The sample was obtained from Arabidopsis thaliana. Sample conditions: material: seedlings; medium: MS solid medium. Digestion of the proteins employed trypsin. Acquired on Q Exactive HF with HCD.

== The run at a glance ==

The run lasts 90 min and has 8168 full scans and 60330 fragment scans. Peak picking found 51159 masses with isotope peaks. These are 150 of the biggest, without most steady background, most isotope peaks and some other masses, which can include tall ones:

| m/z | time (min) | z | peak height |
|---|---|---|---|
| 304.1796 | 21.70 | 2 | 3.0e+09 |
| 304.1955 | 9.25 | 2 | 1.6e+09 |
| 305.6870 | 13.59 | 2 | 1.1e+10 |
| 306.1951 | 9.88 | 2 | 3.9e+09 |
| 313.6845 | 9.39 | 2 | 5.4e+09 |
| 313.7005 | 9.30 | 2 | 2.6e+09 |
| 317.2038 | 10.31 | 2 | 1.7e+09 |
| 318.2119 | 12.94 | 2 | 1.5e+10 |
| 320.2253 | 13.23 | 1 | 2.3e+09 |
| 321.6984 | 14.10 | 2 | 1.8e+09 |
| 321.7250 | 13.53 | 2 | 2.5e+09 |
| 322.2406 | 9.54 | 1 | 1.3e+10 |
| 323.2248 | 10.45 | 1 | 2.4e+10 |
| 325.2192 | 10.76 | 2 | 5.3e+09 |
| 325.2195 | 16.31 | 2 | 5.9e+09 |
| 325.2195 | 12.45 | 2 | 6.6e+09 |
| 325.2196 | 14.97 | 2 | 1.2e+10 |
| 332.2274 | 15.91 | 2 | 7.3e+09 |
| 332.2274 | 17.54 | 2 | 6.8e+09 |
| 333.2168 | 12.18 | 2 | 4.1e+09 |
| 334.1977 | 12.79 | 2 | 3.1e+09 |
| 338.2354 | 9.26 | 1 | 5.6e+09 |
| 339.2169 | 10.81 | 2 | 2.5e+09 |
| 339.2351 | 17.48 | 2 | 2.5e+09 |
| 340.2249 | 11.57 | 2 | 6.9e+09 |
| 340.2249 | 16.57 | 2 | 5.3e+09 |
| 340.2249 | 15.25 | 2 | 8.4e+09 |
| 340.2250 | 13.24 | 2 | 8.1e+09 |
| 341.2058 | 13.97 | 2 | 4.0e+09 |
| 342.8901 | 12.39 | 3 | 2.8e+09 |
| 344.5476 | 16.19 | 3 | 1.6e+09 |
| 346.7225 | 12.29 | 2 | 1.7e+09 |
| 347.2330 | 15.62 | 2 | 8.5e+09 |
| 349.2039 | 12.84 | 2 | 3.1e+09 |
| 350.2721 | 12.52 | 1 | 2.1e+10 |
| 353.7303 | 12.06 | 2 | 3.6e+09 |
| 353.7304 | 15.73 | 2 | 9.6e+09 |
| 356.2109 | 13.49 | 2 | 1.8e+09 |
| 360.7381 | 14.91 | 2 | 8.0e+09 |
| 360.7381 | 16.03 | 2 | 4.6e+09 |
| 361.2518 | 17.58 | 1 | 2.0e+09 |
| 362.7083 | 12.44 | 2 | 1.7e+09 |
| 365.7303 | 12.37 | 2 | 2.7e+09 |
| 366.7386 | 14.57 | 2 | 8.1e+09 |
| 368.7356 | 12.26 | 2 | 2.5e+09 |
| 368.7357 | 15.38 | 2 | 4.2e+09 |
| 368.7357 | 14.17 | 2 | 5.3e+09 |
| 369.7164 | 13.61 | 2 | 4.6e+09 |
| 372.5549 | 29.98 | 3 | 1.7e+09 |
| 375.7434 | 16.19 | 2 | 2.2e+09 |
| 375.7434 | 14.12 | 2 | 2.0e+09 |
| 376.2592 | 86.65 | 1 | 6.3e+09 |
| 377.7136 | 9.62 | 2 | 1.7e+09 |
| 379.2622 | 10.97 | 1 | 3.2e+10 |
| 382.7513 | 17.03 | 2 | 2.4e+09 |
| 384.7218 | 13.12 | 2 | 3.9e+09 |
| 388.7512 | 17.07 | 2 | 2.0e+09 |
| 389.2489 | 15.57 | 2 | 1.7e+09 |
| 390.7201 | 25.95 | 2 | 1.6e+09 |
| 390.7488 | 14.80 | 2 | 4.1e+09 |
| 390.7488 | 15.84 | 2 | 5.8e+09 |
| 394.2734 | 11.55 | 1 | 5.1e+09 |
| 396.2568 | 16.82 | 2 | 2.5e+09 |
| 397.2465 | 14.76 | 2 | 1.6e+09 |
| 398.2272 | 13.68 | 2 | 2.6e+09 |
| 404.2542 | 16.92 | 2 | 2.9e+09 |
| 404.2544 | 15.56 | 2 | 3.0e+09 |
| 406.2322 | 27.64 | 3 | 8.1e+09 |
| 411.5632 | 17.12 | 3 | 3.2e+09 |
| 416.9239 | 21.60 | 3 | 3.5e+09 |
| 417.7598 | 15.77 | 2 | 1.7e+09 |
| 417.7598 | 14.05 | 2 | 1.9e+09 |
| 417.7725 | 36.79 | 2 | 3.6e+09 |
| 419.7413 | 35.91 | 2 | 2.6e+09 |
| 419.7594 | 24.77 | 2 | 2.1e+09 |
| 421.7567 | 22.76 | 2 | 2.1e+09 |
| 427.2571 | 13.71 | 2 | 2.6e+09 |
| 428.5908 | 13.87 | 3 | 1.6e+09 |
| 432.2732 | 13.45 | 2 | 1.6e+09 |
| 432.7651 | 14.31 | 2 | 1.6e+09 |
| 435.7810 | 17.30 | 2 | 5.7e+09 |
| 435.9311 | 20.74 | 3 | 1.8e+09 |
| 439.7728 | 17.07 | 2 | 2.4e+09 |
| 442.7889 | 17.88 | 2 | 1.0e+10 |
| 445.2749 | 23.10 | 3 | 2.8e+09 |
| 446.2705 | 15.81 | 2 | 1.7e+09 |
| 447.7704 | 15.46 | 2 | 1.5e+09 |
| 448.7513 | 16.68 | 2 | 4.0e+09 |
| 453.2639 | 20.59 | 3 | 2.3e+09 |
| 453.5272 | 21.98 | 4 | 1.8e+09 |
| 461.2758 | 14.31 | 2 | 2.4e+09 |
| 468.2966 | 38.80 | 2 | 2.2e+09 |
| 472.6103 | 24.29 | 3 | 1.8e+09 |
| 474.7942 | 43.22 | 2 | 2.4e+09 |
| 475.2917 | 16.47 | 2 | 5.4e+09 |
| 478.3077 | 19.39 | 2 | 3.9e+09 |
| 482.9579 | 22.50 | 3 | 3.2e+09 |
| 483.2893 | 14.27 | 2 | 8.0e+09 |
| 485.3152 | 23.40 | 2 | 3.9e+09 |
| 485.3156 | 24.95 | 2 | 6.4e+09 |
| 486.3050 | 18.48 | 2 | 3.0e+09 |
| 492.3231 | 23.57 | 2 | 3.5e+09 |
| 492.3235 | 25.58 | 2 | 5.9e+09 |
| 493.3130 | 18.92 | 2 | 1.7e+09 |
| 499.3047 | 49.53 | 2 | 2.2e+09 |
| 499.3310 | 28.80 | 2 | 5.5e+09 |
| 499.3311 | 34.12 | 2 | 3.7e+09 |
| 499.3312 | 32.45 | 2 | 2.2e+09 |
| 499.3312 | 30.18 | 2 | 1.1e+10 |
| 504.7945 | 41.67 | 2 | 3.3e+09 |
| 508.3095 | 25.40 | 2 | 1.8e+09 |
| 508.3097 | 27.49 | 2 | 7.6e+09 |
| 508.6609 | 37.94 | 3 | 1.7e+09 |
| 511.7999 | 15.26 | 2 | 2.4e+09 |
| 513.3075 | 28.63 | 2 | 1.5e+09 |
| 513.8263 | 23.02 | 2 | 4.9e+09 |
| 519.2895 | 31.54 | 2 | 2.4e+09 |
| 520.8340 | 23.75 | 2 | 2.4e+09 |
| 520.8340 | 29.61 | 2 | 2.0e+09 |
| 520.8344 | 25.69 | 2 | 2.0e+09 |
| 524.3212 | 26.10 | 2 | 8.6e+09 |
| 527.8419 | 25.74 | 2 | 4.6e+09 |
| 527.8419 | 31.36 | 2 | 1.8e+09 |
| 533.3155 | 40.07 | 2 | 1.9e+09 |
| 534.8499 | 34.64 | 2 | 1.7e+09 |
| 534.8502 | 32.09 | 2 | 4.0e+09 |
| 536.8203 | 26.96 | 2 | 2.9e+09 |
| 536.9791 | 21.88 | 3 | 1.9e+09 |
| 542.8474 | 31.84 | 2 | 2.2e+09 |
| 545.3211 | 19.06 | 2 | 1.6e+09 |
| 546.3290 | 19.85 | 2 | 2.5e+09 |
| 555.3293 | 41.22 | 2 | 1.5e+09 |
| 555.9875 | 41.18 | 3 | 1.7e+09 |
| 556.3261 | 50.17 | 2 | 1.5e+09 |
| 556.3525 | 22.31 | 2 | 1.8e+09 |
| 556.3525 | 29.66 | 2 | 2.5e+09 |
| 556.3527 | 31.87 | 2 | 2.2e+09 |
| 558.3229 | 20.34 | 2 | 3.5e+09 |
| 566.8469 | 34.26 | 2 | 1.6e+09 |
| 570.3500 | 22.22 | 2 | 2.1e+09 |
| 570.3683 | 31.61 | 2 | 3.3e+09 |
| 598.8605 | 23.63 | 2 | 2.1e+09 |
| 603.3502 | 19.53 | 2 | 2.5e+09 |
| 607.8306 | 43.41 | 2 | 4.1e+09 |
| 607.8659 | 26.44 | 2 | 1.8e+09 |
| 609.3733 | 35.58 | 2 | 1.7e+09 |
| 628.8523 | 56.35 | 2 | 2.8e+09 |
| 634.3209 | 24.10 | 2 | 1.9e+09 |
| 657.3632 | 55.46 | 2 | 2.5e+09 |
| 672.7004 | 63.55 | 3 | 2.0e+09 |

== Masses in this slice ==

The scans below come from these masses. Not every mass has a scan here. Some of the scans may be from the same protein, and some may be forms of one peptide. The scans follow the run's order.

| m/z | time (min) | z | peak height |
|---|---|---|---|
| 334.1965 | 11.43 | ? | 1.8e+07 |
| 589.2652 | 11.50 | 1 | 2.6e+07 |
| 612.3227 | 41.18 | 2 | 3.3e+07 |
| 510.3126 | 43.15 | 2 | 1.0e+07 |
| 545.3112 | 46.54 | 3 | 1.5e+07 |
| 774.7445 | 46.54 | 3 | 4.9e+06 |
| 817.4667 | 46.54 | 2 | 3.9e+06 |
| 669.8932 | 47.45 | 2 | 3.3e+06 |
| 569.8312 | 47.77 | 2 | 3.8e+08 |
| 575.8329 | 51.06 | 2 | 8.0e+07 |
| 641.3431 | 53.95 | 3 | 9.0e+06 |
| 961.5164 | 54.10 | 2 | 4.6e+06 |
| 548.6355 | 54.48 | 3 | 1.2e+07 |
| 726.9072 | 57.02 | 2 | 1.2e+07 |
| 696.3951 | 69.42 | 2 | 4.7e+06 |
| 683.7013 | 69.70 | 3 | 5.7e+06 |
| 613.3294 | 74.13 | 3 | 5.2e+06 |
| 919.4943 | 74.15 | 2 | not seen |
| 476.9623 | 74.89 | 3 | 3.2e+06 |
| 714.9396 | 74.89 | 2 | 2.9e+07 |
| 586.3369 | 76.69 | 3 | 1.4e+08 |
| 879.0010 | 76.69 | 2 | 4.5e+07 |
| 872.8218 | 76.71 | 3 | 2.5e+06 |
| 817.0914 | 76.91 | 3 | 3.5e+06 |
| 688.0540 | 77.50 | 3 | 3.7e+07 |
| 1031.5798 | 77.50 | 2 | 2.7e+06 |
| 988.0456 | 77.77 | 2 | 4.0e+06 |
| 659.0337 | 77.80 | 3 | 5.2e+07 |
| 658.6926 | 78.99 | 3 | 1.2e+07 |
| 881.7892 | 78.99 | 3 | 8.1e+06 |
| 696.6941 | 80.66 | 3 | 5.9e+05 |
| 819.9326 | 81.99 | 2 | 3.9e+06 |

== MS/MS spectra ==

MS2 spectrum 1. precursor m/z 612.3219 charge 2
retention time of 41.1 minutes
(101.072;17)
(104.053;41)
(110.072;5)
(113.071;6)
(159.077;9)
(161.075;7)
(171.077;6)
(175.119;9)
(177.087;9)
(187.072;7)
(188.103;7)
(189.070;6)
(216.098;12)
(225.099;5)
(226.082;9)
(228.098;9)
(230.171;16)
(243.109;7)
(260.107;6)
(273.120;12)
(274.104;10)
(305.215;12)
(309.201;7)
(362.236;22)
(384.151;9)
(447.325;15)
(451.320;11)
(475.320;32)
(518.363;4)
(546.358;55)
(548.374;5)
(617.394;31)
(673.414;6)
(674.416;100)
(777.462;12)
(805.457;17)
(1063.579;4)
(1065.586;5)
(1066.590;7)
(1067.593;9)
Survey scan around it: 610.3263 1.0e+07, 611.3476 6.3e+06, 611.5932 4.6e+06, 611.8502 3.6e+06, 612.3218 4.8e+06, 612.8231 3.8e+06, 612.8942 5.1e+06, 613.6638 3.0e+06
Sequence: (+304.21)-GIAAGMQNTG, probability 0.99
Annotation:
101.072,immonium Q
104.053,immonium M
159.077,y2-H2O
161.075,int. GM-CO
177.087,y2
188.103,int. NT-CO
189.070,int. GM
216.098,int. NT
243.109,int. QN
260.107,int. MQ
273.120,y3-H2O
274.104,y3-NH3
305.215,tag ion
362.236,b1
447.325,a2
475.320,b2
518.363,a3
546.358,b3
617.394,b4
674.416,b5
777.462,a6
805.457,b6

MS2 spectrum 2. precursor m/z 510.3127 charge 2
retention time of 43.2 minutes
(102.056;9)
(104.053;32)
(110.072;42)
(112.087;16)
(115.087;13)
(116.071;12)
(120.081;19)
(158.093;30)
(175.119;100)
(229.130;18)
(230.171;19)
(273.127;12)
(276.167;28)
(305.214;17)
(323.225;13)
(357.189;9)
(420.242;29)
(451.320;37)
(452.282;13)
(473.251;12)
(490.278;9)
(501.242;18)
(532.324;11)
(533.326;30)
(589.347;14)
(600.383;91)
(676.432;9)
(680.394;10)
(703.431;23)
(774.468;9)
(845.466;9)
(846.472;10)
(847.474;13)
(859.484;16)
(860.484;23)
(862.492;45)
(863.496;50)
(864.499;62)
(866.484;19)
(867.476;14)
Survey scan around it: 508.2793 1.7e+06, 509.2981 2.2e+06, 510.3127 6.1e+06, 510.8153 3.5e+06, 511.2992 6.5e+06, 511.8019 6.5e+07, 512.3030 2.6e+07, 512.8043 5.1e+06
Sequence: (+304.21)-DILGAAR, probability 0.99
Annotation:
112.087,immonium R-NH3
158.093,y1-NH3
175.119,y1
229.130,y2-NH3
305.214,tag ion
357.189,y4-NH3
420.242,b1
533.326,b2
600.383,y6
703.431,b4
774.468,b5

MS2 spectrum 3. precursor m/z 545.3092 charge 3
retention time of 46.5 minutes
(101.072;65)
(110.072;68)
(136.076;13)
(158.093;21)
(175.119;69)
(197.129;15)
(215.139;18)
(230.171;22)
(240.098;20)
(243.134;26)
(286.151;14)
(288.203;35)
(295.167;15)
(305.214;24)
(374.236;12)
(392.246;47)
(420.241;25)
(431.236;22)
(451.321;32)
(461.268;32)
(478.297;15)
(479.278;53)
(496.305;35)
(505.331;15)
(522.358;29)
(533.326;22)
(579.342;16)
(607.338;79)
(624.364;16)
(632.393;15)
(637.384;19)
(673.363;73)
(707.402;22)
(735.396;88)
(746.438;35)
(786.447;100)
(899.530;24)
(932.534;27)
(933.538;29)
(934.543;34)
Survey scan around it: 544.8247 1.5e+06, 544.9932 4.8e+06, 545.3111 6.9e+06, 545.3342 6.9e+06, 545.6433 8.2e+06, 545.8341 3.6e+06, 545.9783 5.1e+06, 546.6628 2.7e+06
Sequence: (+304.21)-SSQQILEIQQR, probability 0.99
Annotation:
101.072,immonium Q
158.093,y1-NH3
175.119,y1
215.139,int. LE-CO
243.134,int. LE
286.151,y2-NH3
305.214,tag ion
392.246,b1
431.236,y3
461.268,b2-H2O
479.278,b2
579.342,a3
607.338,b3
673.363,y5
707.402,a4
735.396,b4
786.447,y6
899.530,y7

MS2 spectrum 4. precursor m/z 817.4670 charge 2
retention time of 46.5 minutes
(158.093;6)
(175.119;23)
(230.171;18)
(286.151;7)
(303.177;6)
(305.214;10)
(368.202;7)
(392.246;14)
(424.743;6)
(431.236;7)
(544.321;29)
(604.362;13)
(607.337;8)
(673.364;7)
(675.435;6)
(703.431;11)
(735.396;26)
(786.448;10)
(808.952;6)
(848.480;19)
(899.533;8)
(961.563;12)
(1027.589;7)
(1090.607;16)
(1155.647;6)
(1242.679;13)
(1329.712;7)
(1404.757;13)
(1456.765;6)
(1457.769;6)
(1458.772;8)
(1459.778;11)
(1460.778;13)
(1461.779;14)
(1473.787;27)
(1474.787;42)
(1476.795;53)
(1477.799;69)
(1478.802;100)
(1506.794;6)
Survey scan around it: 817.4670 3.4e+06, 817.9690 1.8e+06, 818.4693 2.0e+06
The same neutral mass as scan 3, in a different charge state and at about the same time. The peaks in common include that scan's b1, b3, b4, y1, y3, y5, y6 and y7.
Sequence: (+304.21)-SSQQILEIQQR, probability 0.99
Annotation:
158.093,y1-NH3
175.119,y1
286.151,y2-NH3
303.177,y2
305.214,tag ion
392.246,b1
431.236,y3
544.321,y4
607.337,b3
673.364,y5
735.396,b4
786.448,y6
808.952,precursor-NH3++
848.480,b5
899.533,y7
961.563,b6
1027.589,y8
1090.607,b7
1155.647,y9
1242.679,y10

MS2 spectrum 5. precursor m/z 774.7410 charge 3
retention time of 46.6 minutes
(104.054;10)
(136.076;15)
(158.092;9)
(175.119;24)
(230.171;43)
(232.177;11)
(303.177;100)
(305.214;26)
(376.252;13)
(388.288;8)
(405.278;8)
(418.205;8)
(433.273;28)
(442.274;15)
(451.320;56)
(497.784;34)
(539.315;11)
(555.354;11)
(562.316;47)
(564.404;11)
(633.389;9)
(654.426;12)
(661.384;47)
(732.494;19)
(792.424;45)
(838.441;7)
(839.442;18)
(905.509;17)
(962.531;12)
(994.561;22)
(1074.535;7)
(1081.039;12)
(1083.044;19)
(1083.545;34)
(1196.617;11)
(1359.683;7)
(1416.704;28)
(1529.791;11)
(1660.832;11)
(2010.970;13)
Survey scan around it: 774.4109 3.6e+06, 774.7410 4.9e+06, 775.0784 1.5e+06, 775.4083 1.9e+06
Sequence: (+304.21)-QEVMIGYSDSGK(+304.21)DAGR via the M+1 peak, probability 0.99
Annotation:
104.054,immonium M
136.076,immonium Y
158.092,y1-NH3
175.119,y1
303.177,y3
305.214,tag ion
405.278,a1
418.205,y4
433.273,b1
497.784,y7++
562.316,b2
633.389,a3
661.384,b3
792.424,b4
905.509,b5
962.531,b6
994.561,y7
1196.617,y9
1359.683,y10
1416.704,y11
1529.791,y12
1660.832,y13

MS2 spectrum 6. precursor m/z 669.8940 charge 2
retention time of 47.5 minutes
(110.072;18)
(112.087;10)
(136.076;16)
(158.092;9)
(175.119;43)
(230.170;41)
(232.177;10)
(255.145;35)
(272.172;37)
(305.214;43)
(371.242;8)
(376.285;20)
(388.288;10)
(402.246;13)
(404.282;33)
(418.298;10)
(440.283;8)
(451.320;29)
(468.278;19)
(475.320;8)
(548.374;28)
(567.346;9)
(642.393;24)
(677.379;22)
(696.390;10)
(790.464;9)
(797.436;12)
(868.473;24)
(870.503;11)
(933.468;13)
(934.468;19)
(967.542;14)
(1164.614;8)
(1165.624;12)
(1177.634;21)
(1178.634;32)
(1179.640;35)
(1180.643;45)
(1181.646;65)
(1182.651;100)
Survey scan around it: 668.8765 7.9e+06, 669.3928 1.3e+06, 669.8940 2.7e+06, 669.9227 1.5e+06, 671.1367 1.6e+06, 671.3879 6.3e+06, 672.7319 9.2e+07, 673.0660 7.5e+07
Sequence: (+304.21)-YVETAVVPR via the M+1 peak, probability 0.99
Annotation:
112.087,immonium R-NH3
136.076,immonium Y
158.092,y1-NH3
175.119,y1
255.145,y2-NH3
272.172,y2
305.214,tag ion
371.242,y3
440.283,a1
468.278,b1
567.346,b2
642.393,y6
696.390,b3
797.436,b4
868.473,b5
870.503,y8
967.542,b6

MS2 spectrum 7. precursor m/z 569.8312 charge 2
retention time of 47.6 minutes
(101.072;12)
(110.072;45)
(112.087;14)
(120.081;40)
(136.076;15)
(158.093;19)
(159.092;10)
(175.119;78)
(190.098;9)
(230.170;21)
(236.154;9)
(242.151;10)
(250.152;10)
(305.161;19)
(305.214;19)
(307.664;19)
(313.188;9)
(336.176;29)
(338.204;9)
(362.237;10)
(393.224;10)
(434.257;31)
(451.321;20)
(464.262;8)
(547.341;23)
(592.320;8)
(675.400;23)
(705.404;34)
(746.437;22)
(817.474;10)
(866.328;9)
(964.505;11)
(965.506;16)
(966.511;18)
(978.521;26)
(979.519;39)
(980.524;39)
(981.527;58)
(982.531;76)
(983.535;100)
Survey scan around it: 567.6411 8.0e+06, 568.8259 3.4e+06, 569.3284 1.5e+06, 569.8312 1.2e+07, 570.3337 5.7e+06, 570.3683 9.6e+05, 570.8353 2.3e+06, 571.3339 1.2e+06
Sequence: (+304.21)-EIQAAFR, probability 0.99
Annotation:
101.072,immonium Q
112.087,immonium R-NH3
120.081,immonium F
158.093,y1-NH3
175.119,y1
305.161,y2-NH3
305.214,tag ion
313.188,int. IQA
393.224,y3
434.257,b1
464.262,y4
547.341,b2
592.320,y5
675.400,b3
705.404,y6
746.437,b4
817.474,b5

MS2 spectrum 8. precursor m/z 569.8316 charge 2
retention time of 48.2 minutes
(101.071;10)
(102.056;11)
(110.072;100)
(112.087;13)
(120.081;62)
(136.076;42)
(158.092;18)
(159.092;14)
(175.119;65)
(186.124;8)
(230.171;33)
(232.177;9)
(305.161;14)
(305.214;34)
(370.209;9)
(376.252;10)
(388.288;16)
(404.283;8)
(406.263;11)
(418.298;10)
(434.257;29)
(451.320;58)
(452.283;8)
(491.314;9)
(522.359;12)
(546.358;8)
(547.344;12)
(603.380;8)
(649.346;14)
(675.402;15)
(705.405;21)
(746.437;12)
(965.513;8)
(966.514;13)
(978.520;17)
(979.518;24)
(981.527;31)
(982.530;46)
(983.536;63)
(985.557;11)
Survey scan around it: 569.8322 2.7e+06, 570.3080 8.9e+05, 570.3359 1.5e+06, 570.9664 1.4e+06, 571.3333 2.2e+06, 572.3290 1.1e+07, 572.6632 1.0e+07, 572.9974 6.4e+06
The same precursor as scan 7. Shared peaks include that scan's b1, b2, b3, b4, y1 and y6.
Sequence: (+304.21)-EIQAAFR, probability 0.99
Annotation:
101.071,immonium Q
102.056,immonium E
112.087,immonium R-NH3
120.081,immonium F
158.092,y1-NH3
175.119,y1
305.161,y2-NH3
305.214,tag ion
406.263,a1
434.257,b1
547.344,b2
675.402,b3
705.405,y6
746.437,b4

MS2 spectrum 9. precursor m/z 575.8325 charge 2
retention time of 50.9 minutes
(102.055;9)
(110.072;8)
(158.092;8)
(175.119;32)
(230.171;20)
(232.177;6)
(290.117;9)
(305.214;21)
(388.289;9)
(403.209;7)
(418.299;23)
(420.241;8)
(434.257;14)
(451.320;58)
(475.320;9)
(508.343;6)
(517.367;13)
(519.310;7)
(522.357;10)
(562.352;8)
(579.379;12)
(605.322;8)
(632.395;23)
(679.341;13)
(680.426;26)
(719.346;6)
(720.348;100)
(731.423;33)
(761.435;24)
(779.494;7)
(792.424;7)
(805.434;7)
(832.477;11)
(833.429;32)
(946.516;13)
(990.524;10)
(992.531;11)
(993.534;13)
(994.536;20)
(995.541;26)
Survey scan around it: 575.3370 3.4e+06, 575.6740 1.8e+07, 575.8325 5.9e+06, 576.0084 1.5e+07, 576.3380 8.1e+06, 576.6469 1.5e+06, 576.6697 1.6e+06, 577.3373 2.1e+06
Sequence: (+304.21)-DVC(+57.02)LLAR, probability 0.95
Annotation:
158.092,y1-NH3
175.119,y1
305.214,tag ion
420.241,b1
519.310,b2
679.341,b3
731.423,y6
792.424,b4

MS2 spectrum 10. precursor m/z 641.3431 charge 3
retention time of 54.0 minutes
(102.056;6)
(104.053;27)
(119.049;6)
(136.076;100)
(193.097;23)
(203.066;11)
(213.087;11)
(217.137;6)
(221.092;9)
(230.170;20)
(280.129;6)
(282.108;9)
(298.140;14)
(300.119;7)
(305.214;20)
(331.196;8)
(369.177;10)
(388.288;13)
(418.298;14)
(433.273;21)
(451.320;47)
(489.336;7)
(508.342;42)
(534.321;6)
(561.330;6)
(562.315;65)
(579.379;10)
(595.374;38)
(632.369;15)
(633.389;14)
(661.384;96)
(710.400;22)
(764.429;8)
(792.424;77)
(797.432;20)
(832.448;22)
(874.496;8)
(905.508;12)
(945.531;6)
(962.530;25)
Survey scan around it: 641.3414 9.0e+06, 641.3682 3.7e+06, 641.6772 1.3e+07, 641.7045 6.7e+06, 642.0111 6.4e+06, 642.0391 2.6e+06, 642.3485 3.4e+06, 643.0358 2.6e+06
Sequence: (+304.21)-QEVMIGYSDSGK(+304.21), probability 0.99
Annotation:
102.056,immonium E
104.053,immonium M
136.076,immonium Y
193.097,int. GY-CO
203.066,int. SD
221.092,int. GY
305.214,tag ion
433.273,b1
451.320,y1
508.342,y2
534.321,a2
562.315,b2
595.374,y3
633.389,a3
661.384,b3
710.400,y4
764.429,a4
792.424,b4
797.432,y5
905.508,b5
962.530,b6

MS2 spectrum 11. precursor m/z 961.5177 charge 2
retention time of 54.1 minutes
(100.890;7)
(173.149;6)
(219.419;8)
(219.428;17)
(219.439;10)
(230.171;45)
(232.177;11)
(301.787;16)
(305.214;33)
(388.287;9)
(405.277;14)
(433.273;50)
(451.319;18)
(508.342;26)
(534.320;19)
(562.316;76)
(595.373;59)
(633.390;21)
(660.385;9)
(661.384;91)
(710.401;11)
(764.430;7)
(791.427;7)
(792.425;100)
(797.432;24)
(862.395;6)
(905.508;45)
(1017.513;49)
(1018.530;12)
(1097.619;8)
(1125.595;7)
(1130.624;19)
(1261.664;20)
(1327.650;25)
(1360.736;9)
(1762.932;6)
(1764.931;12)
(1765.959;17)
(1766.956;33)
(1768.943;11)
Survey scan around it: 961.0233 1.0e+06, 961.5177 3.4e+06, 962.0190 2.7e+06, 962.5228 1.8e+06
Same neutral mass as scan 10, in a different charge state and at about the same time. Shared peaks include that scan's b3, b4, b5, y1, y2, y3, y4 and y5.
Sequence: (+304.21)-QEVMIGYSDSGK(+304.21), probability 0.99
Annotation:
305.214,tag ion
405.277,a1
433.273,b1
451.319,y1
508.342,y2
534.320,a2
562.316,b2
595.373,y3
633.390,a3
661.384,b3
710.401,y4
764.430,a4
792.425,b4
797.432,y5
905.508,b5
1017.513,y7
1125.595,b7
1327.650,b9

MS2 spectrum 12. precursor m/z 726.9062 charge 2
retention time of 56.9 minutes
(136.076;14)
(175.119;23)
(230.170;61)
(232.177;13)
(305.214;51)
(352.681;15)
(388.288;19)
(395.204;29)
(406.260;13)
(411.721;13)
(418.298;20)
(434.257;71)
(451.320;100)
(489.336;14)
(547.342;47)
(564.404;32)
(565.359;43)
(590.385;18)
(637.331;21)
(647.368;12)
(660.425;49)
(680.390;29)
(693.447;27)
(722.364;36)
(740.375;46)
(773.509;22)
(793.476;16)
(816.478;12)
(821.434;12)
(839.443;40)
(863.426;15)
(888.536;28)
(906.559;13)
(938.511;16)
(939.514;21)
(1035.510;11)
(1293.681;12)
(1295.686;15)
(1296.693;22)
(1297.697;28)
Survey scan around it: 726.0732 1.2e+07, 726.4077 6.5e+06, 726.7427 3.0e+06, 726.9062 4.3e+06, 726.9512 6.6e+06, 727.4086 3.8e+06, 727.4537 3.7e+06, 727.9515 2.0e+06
Sequence: (+304.21)-LATPELEYGR, probability 0.99
Annotation:
136.076,immonium Y
175.119,y1
305.214,tag ion
395.204,y3
418.298,b1
489.336,b2
590.385,b3
637.331,y5
816.478,b5
863.426,y7
1035.510,y9
Probably mixed in: (+304.21)-EILIDNK(+304.21), 2+, precursor 726.95. Ions: y1 451.320, b2 547.342, y2 565.359, b3 660.425, y3 680.390, b4 773.509, y4 793.476, b5 888.536, y5 906.559

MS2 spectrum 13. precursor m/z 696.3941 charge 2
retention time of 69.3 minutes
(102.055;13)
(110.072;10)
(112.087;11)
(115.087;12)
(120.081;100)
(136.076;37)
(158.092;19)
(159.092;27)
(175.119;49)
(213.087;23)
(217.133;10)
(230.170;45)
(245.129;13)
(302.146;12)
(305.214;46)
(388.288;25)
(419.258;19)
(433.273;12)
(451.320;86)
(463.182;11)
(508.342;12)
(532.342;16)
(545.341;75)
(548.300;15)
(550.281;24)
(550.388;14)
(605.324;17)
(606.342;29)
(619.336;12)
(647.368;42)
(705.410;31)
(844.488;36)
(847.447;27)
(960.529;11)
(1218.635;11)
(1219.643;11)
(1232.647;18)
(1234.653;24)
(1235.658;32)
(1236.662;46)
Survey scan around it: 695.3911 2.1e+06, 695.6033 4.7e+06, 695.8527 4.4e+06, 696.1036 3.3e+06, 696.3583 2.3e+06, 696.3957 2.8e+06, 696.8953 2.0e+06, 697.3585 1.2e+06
Sequence: (+304.21)-QDALDLISGR, probability 0.99
Annotation:
112.087,immonium R-NH3
158.092,y1-NH3
175.119,y1
302.146,y3-NH3
305.214,tag ion
433.273,b1
545.341,y5
548.300,b2
619.336,b3
844.488,y8
847.447,b5
960.529,b6

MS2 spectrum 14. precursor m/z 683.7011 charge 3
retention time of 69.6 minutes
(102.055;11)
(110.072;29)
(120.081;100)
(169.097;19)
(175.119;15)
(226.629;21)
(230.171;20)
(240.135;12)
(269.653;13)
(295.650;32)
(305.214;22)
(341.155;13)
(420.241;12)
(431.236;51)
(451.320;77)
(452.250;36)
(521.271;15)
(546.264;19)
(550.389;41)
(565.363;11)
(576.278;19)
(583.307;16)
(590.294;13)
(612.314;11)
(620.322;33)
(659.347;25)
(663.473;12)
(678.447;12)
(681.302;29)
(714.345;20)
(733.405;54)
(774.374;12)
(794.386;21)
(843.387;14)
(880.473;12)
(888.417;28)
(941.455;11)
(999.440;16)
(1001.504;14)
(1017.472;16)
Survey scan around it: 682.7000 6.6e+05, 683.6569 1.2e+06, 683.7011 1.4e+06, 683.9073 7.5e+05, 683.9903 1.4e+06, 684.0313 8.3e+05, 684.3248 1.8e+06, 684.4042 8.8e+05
Sequence: (+304.21)-DYMESSPAAELVK(+304.21) via the M+1 peak, probability 0.99
Annotation:
102.055,immonium E
240.135,int. PAA
305.214,tag ion
420.241,b1
451.320,y1
550.389,y2
583.307,b2
663.473,y3
714.345,b3
733.405,y11++
843.387,b4
999.440,b6-H2O

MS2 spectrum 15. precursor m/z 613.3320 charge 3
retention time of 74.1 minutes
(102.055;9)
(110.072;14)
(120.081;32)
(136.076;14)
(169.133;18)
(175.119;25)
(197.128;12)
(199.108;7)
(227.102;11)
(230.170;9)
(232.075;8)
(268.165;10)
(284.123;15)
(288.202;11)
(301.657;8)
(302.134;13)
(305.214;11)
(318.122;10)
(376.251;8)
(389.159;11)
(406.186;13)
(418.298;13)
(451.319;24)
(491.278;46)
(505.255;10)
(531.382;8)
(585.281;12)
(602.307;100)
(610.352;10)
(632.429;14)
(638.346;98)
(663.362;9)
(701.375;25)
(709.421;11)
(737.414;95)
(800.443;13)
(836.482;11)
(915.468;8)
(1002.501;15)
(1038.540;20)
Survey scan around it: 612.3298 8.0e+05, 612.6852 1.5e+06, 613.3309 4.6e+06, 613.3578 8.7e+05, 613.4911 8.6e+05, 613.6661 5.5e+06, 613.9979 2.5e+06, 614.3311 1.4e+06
Sequence: (+304.21)-ADFVVSDVVPVAC(+57.02)R, probability 0.99
Annotation:
120.081,immonium F
169.133,int. VP-CO
175.119,y1
197.128,int. VP
232.075,int. AC(+57.02)
268.165,int. PVA
284.123,int. VSD-H2O
301.657,y5++
302.134,int. VSD
305.214,tag ion
318.122,y2-NH3
376.251,b1
389.159,y3-NH3
406.186,y3
491.278,b2
505.255,y4
585.281,y5-NH3
602.307,y5
610.352,a3
638.346,b3
701.375,y6
709.421,a4
737.414,b4
800.443,y7
836.482,b5
915.468,y8
1002.501,y9
1038.540,b7

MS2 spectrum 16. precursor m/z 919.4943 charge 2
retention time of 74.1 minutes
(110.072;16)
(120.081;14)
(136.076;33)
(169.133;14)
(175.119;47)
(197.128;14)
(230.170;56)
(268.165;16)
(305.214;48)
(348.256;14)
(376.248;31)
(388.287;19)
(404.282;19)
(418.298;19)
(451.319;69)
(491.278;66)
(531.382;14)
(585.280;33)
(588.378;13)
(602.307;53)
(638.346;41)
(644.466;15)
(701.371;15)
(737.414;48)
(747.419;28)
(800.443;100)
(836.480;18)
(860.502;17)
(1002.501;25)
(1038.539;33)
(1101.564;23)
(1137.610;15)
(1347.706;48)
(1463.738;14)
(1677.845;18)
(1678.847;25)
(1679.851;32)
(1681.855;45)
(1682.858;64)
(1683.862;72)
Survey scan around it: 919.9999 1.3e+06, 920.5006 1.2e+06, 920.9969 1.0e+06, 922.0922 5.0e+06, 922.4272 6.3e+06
Same neutral mass as scan 15, at another charge and at about the same time. Shared peaks include scan 15's b4, b5, b7, y1, y5, y6, y7 and y9.
Sequence: (+304.21)-ADFVVSDVVPVAC(+57.02)R, probability 0.99
Annotation:
120.081,immonium F
169.133,int. VP-CO
175.119,y1
197.128,int. VP
268.165,int. PVA
305.214,tag ion
348.256,a1
376.248,b1
491.278,b2
585.280,y5-NH3
602.307,y5
638.346,b3
701.371,y6
737.414,b4
800.443,y7
836.480,b5
1002.501,y9
1038.539,b7
1101.564,y10
1137.610,b8
1347.706,y12

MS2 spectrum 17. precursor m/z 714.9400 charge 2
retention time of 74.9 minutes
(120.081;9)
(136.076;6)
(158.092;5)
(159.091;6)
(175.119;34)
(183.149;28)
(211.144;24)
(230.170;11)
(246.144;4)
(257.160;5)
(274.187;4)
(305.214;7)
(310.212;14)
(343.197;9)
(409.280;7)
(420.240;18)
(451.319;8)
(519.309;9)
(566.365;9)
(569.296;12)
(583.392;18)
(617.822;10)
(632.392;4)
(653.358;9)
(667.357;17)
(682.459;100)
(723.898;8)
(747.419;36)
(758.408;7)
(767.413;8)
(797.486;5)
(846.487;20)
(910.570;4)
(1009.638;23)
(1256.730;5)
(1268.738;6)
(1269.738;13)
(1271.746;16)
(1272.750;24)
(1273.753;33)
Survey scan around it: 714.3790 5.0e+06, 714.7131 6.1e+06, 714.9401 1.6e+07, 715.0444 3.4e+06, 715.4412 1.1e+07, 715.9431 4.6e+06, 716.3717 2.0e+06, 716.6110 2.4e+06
Sequence: (+304.21)-DVIDVPLVVR, probability 0.99
Annotation:
158.092,y1-NH3
175.119,y1
183.149,int. PL-CO
211.144,int. PL
257.160,y2-NH3
274.187,y2
305.214,tag ion
310.212,int. VPL
409.280,int. VPLV
420.240,b1
519.309,b2
566.365,y5-NH3
583.392,y5
632.392,b3
682.459,y6
747.419,b4
797.486,y7
846.487,b5
910.570,y8
1009.638,y9

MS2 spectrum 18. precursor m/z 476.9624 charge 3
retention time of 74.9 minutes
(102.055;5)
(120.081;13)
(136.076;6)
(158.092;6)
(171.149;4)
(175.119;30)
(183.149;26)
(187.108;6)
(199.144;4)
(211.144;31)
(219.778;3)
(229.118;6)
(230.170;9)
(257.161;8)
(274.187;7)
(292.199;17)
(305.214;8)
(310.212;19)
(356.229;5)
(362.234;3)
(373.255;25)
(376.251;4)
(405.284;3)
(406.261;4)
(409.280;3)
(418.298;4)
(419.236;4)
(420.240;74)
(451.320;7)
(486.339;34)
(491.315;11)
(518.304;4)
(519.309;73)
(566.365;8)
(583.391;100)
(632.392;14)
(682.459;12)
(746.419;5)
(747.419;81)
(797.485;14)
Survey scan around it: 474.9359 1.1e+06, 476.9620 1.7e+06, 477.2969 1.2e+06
Same neutral mass as scan 17, at another charge and at about the same time. The peaks in common include that scan's b2, b3, b4, y1, y2, y5, y6 and y7.
Sequence: (+304.21)-DVIDVPLVVR, probability 0.99
Annotation:
158.092,y1-NH3
171.149,int. VV-CO
175.119,y1
183.149,int. PL-CO
199.144,int. VV
211.144,int. PL
229.118,int. ID
257.161,y2-NH3
274.187,y2
292.199,y5++
305.214,tag ion
310.212,int. VPL
356.229,y3-NH3
373.255,y3
409.280,int. VPLV
420.240,b1
486.339,y4
491.315,a2
519.309,b2
566.365,y5-NH3
583.391,y5
632.392,b3
682.459,y6
747.419,b4
797.485,y7

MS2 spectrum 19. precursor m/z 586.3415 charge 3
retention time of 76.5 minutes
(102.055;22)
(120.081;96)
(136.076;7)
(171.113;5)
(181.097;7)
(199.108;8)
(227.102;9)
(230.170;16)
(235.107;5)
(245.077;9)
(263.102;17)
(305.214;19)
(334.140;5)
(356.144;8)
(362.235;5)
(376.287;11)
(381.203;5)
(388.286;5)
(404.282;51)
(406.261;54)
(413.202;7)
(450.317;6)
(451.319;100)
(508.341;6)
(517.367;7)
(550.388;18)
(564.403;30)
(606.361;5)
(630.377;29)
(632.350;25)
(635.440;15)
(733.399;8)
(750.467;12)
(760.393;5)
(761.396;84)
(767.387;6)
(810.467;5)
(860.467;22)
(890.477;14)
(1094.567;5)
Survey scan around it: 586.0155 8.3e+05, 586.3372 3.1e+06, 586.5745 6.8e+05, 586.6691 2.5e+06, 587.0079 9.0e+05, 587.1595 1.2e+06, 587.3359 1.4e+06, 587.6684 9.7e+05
Sequence: (+304.21)-TPEEVFDALK(+304.21), probability 0.90
Annotation:
102.055,immonium E
120.081,immonium F
199.108,int. PE-CO
227.102,int. PE
235.107,int. FD-CO
263.102,int. FD
305.214,tag ion
334.140,int. FDA
356.144,int. PEE
406.261,b1
451.319,y1
564.403,y2
632.350,b3
635.440,y3
733.399,a4
750.467,y4
761.396,b4
860.467,b5

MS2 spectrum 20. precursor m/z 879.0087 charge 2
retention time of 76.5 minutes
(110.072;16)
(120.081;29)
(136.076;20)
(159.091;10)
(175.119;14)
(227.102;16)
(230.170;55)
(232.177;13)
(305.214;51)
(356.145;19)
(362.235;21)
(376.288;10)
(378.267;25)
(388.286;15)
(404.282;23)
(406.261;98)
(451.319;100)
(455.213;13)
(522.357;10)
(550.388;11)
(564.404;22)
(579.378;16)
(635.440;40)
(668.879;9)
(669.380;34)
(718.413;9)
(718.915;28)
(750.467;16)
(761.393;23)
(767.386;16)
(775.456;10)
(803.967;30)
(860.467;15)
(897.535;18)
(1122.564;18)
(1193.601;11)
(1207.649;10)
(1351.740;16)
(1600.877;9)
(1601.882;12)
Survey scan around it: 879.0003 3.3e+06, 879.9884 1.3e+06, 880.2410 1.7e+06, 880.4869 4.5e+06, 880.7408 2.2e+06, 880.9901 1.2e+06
Same neutral mass as scan 19, at another charge and at about the same time. Recurring here: that scan's b1, b4, b5, y1, y2, y3 and y4.
Sequence: (+304.21)-TPEEVFDALK(+304.21), probability 0.90
Annotation:
120.081,immonium F
227.102,int. PE
305.214,tag ion
356.145,int. PEE
378.267,a1
406.261,b1
451.319,y1
455.213,int. PEEV
564.404,y2
635.440,y3
750.467,y4
761.393,b4
860.467,b5
897.535,y5
1122.564,b7
1193.601,b8
1351.740,y9

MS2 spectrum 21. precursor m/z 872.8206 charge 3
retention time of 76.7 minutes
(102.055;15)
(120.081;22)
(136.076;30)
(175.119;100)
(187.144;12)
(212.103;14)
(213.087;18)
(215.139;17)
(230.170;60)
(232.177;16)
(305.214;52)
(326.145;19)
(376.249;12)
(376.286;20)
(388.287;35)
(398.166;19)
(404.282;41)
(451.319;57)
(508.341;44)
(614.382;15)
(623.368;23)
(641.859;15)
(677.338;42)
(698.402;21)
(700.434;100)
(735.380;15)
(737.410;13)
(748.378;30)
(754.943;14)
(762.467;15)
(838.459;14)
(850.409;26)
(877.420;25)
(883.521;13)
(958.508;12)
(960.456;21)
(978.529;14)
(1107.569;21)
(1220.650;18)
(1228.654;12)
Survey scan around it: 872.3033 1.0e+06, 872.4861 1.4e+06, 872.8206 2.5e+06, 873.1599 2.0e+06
Sequence: (+304.21)-VSEDDK(+304.21)LIEYDALLLDR via the M+1 peak, probability 0.99
Annotation:
102.055,immonium E
136.076,immonium Y
175.119,y1
305.214,tag ion
376.286,a1
404.282,b1
641.859,b6++
698.402,b7++
700.434,y6
735.380,b4
754.943,b8++
850.409,b5
883.521,y12++
958.508,b11++
978.529,y8
1107.569,y9
1220.650,y10

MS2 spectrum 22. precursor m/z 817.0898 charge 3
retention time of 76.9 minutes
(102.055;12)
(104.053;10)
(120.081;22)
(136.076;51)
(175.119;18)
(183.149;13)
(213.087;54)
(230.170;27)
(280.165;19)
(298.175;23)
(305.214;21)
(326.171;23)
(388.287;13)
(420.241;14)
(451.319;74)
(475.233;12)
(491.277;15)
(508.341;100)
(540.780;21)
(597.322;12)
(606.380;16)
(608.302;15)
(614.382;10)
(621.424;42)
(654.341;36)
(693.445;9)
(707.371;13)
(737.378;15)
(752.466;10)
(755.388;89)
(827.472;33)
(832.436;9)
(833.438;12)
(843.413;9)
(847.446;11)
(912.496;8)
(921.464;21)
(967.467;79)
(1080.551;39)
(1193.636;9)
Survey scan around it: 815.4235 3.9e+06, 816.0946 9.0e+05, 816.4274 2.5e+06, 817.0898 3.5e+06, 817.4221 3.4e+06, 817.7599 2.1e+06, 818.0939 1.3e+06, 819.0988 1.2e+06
Sequence: (+304.21)-DAYTPDIIAASDC(+57.02)MLGK(+304.21), probability 0.99
Annotation:
104.053,immonium M
136.076,immonium Y
213.087,int. PD
305.214,tag ion
326.171,int. PDI
420.241,b1
451.319,y1
491.277,b2
508.341,y2
621.424,y3
654.341,b3
737.378,b4-H2O
752.466,y4
755.388,b4
912.496,y5
967.467,b6
1080.551,b7
1193.636,b8

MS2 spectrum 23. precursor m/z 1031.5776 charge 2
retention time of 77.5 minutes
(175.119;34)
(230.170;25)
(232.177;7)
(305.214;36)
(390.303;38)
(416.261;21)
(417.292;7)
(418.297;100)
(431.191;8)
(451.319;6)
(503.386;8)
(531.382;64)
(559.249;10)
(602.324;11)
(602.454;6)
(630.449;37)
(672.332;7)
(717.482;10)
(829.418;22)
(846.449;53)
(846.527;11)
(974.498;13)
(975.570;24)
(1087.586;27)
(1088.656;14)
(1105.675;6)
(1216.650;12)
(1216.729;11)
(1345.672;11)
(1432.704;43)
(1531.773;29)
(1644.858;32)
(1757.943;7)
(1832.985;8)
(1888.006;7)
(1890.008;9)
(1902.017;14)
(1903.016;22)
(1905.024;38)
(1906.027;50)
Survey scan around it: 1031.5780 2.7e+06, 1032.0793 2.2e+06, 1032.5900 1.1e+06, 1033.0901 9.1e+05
Sequence: (+304.21)-LLVSEELQPFGEQLR, probability 0.99
Annotation:
175.119,y1
305.214,tag ion
390.303,a1
416.261,y3
418.297,b1
431.191,int. PFGE
503.386,a2
531.382,b2
559.249,int. PFGEQ
602.324,y5
602.454,a3
630.449,b3
672.332,int. PFGEQL
717.482,b4
829.418,y7-NH3
846.449,y7
846.527,b5
974.498,y8
975.570,b6
1087.586,y9
1088.656,b7
1345.672,y11
1432.704,y12
1531.773,y13
1644.858,y14

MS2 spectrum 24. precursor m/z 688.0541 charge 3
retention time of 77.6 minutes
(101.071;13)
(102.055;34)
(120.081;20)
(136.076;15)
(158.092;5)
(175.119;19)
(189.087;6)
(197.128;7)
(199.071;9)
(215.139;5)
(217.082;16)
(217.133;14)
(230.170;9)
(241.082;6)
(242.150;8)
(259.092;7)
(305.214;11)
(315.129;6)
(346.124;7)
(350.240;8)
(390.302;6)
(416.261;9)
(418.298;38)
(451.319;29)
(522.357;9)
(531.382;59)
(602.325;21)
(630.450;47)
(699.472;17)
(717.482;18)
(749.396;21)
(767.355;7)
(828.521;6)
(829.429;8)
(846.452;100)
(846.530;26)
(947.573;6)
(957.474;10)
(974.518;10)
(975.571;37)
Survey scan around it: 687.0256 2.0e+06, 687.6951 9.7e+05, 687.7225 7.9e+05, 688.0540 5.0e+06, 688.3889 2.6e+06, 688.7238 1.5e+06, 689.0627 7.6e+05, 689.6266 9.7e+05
Same neutral mass as scan 23, at another charge and at about the same time. Shared peaks include that scan's b3, b4, b5, b6, y1, y3, y5 and y7.
Sequence: (+304.21)-LLVSEELQPFGEQLR, probability 0.99
Annotation:
101.071,immonium Q
102.055,immonium E
120.081,immonium F
158.092,y1-NH3
175.119,y1
189.087,int. SE-CO
199.071,int. SE-H2O
217.082,int. SE
241.082,int. EE-H2O
242.150,int. LQ
259.092,int. EE
305.214,tag ion
315.129,int. GEQ
346.124,int. SEE
390.302,a1
416.261,y3
418.298,b1
531.382,b2
602.325,y5
630.450,b3
699.472,b4-H2O
717.482,b4
749.396,y6
828.521,b5-H2O
846.452,y7
846.530,b5
947.573,a6
957.474,y8-NH3
975.571,b6

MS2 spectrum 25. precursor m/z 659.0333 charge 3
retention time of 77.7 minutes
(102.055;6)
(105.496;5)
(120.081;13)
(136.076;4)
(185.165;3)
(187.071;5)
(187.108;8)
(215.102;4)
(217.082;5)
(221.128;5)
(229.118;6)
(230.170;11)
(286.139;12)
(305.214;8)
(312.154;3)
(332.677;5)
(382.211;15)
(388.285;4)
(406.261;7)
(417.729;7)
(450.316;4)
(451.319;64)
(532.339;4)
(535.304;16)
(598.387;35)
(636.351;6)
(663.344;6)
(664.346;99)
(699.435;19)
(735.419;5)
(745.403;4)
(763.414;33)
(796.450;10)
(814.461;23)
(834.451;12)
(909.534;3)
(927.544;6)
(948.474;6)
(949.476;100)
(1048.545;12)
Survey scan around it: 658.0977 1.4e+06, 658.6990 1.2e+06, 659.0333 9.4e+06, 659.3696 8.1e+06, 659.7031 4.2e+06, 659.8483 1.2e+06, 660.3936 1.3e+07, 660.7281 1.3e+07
Sequence: (+304.21)-TEEVADVLDTFK(+304.21), probability 0.99
Annotation:
102.055,immonium E
120.081,immonium F
187.071,int. AD
187.108,int. DV-CO
215.102,int. DV
217.082,int. DT
229.118,int. EV
286.139,int. VAD
305.214,tag ion
406.261,b1
451.319,y1
535.304,b2
598.387,y2
636.351,a3
664.346,b3
699.435,y3
735.419,a4
745.403,b4-H2O
763.414,b4
796.450,y4-H2O
814.461,y4
834.451,b5
909.534,y5-H2O
927.544,y5
949.476,b6
1048.545,b7

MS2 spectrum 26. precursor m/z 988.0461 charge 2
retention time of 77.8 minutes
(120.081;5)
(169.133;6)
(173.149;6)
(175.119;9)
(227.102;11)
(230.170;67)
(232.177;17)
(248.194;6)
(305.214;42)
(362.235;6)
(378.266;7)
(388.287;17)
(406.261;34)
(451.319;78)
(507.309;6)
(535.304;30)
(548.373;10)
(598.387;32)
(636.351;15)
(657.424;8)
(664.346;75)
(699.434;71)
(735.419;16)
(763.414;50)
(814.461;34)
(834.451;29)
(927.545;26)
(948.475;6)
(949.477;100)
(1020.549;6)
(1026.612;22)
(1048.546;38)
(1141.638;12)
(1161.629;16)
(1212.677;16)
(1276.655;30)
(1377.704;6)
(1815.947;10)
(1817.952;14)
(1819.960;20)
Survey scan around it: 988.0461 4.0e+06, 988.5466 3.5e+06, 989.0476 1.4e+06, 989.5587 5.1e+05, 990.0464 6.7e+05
Same neutral mass as scan 25, at another charge and at about the same time. Recurring here: that scan's b5, b6, b7, y1, y2, y3, y4 and y5.
Sequence: (+304.21)-TEEVADVLDTFK(+304.21), probability 0.99
Annotation:
120.081,immonium F
305.214,tag ion
378.266,a1
406.261,b1
451.319,y1
507.309,a2
535.304,b2
598.387,y2
636.351,a3
664.346,b3
699.434,y3
735.419,a4
763.414,b4
814.461,y4
834.451,b5
927.545,y5
949.477,b6
1020.549,a7
1026.612,y6
1048.546,b7
1141.638,y7
1161.629,b8
1212.677,y8
1276.655,b9
1377.704,b10

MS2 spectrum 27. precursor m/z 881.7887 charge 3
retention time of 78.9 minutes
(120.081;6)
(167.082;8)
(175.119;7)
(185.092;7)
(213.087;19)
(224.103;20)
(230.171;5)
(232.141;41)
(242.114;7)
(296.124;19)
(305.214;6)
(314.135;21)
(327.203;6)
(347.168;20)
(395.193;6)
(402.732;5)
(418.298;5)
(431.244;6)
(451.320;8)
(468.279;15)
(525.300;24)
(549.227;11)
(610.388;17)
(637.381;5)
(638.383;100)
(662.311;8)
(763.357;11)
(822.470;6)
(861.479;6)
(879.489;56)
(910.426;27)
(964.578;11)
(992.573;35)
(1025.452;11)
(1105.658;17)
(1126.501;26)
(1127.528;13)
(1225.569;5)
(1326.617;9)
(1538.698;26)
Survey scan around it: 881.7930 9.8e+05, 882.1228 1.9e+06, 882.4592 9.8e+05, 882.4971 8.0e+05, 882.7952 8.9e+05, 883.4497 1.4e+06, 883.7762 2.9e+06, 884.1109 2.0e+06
Sequence: (+304.21)-YGLPSGLLPDTVTDFTLSDDGR, probability 0.99
Annotation:
120.081,immonium F
167.082,int. PS-H2O
175.119,y1
185.092,int. PS
213.087,int. PD
224.103,int. PSG-H2O
232.141,y2
242.114,int. PSG
296.124,int. PDT-H2O
305.214,tag ion
314.135,int. PDT
347.168,y3
468.279,b1
525.300,b2
549.227,y5
610.388,a3
638.383,b3
662.311,y6
763.357,y7
822.470,b5
861.479,b6-H2O
879.489,b6
910.426,y8
964.578,a7
992.573,b7
1025.452,y9
1105.658,b8
1126.501,y10
1225.569,y11
1326.617,y12
1538.698,y14

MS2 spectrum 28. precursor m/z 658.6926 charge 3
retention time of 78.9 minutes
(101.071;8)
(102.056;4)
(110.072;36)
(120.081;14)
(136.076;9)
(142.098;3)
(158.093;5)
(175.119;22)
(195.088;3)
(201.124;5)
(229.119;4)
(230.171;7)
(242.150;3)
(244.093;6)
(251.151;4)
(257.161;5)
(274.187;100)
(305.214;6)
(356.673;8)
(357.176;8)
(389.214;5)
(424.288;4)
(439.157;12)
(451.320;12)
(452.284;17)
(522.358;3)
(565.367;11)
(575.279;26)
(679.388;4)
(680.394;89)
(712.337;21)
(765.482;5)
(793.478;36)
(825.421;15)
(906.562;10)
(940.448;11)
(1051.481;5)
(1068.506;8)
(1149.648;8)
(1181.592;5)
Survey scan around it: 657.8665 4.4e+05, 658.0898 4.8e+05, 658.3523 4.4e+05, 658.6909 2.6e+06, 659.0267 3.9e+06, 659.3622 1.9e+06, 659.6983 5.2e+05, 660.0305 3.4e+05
Sequence: (+304.21)-FLDILQDLHGEDVR, probability 0.99
Annotation:
101.071,immonium Q
102.056,immonium E
110.072,immonium H
120.081,immonium F
158.093,y1-NH3
175.119,y1
195.088,int. HG
201.124,int. LD-CO
229.119,int. LD
242.150,int. LQ
244.093,int. QD
251.151,int. LH
257.161,y2-NH3
274.187,y2
305.214,tag ion
356.673,y6++
357.176,int. LQD
389.214,y3
424.288,a1
439.157,int. HGED
452.284,b1
565.367,b2
575.279,y5
680.394,b3
712.337,y6
765.482,a4
793.478,b4
825.421,y7
906.562,b5
940.448,y8
1051.481,y9-NH3
1068.506,y9
1149.648,b7
1181.592,y10

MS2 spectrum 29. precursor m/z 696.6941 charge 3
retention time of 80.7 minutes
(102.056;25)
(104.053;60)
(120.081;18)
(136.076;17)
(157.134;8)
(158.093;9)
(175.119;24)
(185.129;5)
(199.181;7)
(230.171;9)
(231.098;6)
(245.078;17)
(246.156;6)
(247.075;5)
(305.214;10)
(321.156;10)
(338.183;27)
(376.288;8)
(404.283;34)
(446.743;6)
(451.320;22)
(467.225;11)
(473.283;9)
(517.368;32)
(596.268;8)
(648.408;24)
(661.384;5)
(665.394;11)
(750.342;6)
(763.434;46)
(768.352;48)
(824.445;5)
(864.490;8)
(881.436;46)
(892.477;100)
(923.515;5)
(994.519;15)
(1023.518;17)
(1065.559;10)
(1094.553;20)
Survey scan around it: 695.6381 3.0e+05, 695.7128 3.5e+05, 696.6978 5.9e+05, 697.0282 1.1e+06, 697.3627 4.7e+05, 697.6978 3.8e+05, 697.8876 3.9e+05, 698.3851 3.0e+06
Sequence: (+304.21)-VLMDEMAIIATEEYR, probability 0.99
Annotation:
102.056,immonium E
104.053,immonium M
136.076,immonium Y
157.134,int. AI-CO
158.093,y1-NH3
175.119,y1
185.129,int. AI
231.098,int. TE
245.078,int. DE
247.075,int. MD
305.214,tag ion
321.156,y2-NH3
338.183,y2
376.288,a1
404.283,b1
467.225,y3
517.368,b2
596.268,y4
648.408,b3
750.342,y6-H2O
763.434,b4
768.352,y6
881.436,y7
892.477,b5
994.519,y8
1023.518,b6
1065.559,y9
1094.553,b7

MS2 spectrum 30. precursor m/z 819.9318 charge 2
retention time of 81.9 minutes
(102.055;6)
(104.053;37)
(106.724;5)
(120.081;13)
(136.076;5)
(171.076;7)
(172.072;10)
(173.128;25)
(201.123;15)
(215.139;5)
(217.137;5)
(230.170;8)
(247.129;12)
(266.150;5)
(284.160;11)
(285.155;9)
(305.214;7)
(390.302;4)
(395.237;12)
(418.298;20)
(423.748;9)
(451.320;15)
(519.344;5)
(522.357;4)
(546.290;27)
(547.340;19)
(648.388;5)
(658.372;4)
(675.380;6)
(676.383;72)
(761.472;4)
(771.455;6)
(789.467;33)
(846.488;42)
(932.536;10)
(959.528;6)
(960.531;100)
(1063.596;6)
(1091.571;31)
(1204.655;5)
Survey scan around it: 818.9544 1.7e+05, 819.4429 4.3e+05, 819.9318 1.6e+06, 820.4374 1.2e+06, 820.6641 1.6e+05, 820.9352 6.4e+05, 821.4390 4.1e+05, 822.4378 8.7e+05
Sequence: (+304.21)-LEELGNMLTSLD, probability 0.99
Annotation:
102.055,immonium E
104.053,immonium M
172.072,int. GN
173.128,int. SL-CO
201.123,int. SL
215.139,int. LT
247.129,y2
285.155,int. LGN
305.214,tag ion
390.302,a1
418.298,b1
519.344,a2
547.340,b2
648.388,a3
658.372,b3-H2O
676.383,b3
761.472,a4
771.455,b4-H2O
789.467,b4
846.488,b5
932.536,a6
960.531,b6
1091.571,b7
1204.655,b8

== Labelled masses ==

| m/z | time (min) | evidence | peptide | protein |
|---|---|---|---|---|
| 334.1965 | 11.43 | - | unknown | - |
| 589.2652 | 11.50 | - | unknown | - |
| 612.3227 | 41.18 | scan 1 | (+304.21)-GIAAGMQNTG | PPC2 |
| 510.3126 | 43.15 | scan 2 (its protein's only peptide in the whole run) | (+304.21)-DILGAAR | RH32 (rests on one peptide) |
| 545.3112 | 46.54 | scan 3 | (+304.21)-SSQQILEIQQR | ARA1 |
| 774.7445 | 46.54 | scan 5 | (+304.21)-QEVMIGYSDSGK(+304.21)DAGR via the M+1 peak | PPC2 (or a close relative) |
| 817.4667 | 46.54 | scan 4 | (+304.21)-SSQQILEIQQR | ARA1 |
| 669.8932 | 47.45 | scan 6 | (+304.21)-YVETAVVPR via the M+1 peak | ARA1 |
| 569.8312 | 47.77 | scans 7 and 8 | (+304.21)-EIQAAFR | PPC2 (or a close relative) |
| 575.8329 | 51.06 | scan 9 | (+304.21)-DVC(+57.02)LLAR | PPC2 (or a close relative) |
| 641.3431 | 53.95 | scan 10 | (+304.21)-QEVMIGYSDSGK(+304.21) | PPC2 (or a close relative) |
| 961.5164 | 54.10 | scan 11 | (+304.21)-QEVMIGYSDSGK(+304.21) | PPC2 (or a close relative) |
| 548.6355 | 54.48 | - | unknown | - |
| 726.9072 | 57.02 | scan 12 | (+304.21)-LATPELEYGR | PPC2 (or a close relative) |
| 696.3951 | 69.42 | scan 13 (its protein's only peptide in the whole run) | (+304.21)-QDALDLISGR | SAC8 (rests on one peptide) |
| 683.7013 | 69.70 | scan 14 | (+304.21)-DYMESSPAAELVK(+304.21) via the M+1 peak | PPC2 |
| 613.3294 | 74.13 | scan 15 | (+304.21)-ADFVVSDVVPVAC(+57.02)R | ARA1 |
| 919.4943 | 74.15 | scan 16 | (+304.21)-ADFVVSDVVPVAC(+57.02)R | ARA1 |
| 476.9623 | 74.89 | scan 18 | (+304.21)-DVIDVPLVVR | ARA1 |
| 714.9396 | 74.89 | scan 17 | (+304.21)-DVIDVPLVVR | ARA1 |
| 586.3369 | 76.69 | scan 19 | (+304.21)-TPEEVFDALK(+304.21) | PPC2 |
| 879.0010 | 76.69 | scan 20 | (+304.21)-TPEEVFDALK(+304.21) | PPC2 |
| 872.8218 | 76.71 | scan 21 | (+304.21)-VSEDDK(+304.21)LIEYDALLLDR via the M+1 peak | PPC2 |
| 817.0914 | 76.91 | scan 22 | (+304.21)-DAYTPDIIAASDC(+57.02)MLGK(+304.21) | ARA1 |
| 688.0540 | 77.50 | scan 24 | (+304.21)-LLVSEELQPFGEQLR | PPC2 |
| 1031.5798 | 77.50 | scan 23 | (+304.21)-LLVSEELQPFGEQLR | PPC2 |
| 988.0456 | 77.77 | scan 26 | (+304.21)-TEEVADVLDTFK(+304.21) | PPC2 |
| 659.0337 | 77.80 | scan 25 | (+304.21)-TEEVADVLDTFK(+304.21) | PPC2 |
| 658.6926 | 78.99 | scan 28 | (+304.21)-FLDILQDLHGEDVR | PPC2 |
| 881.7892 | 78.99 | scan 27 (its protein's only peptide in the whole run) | (+304.21)-YGLPSGLLPDTVTDFTLSDDGR | hypothetical protein (A0A7G2F8W7) (rests on one peptide) |
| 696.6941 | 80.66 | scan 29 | (+304.21)-VLMDEMAIIATEEYR | PPC2 |
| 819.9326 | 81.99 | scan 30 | (+304.21)-LEELGNMLTSLD | PPC2 |

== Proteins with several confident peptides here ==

- Scans 1, 5, 7, 8, 9, 10, 11, 12, 14, 19, 20, 21, 23, 24, 25, 26, 28, 29 and 30: 14 peptides of Phosphoenolpyruvate carboxylase 2 (PPC2, Q5GM68). These scans cover residues 24-54, 76-87, 152-161, 215-221, 301-307, 501-512, 588-603, 708-722, 737-746, 840-854, 921-933 and 954-963 of its 963 residues. 5 of the peptides could also come from a close relative.
- Scans 3, 4, 6, 15, 16, 17, 18 and 22: 5 peptides of L-arabinokinase (ARA1, O23461). These scans cover residues 145-153, 169-182, 245-254, 321-337 and 996-1006 of its 1039 residues.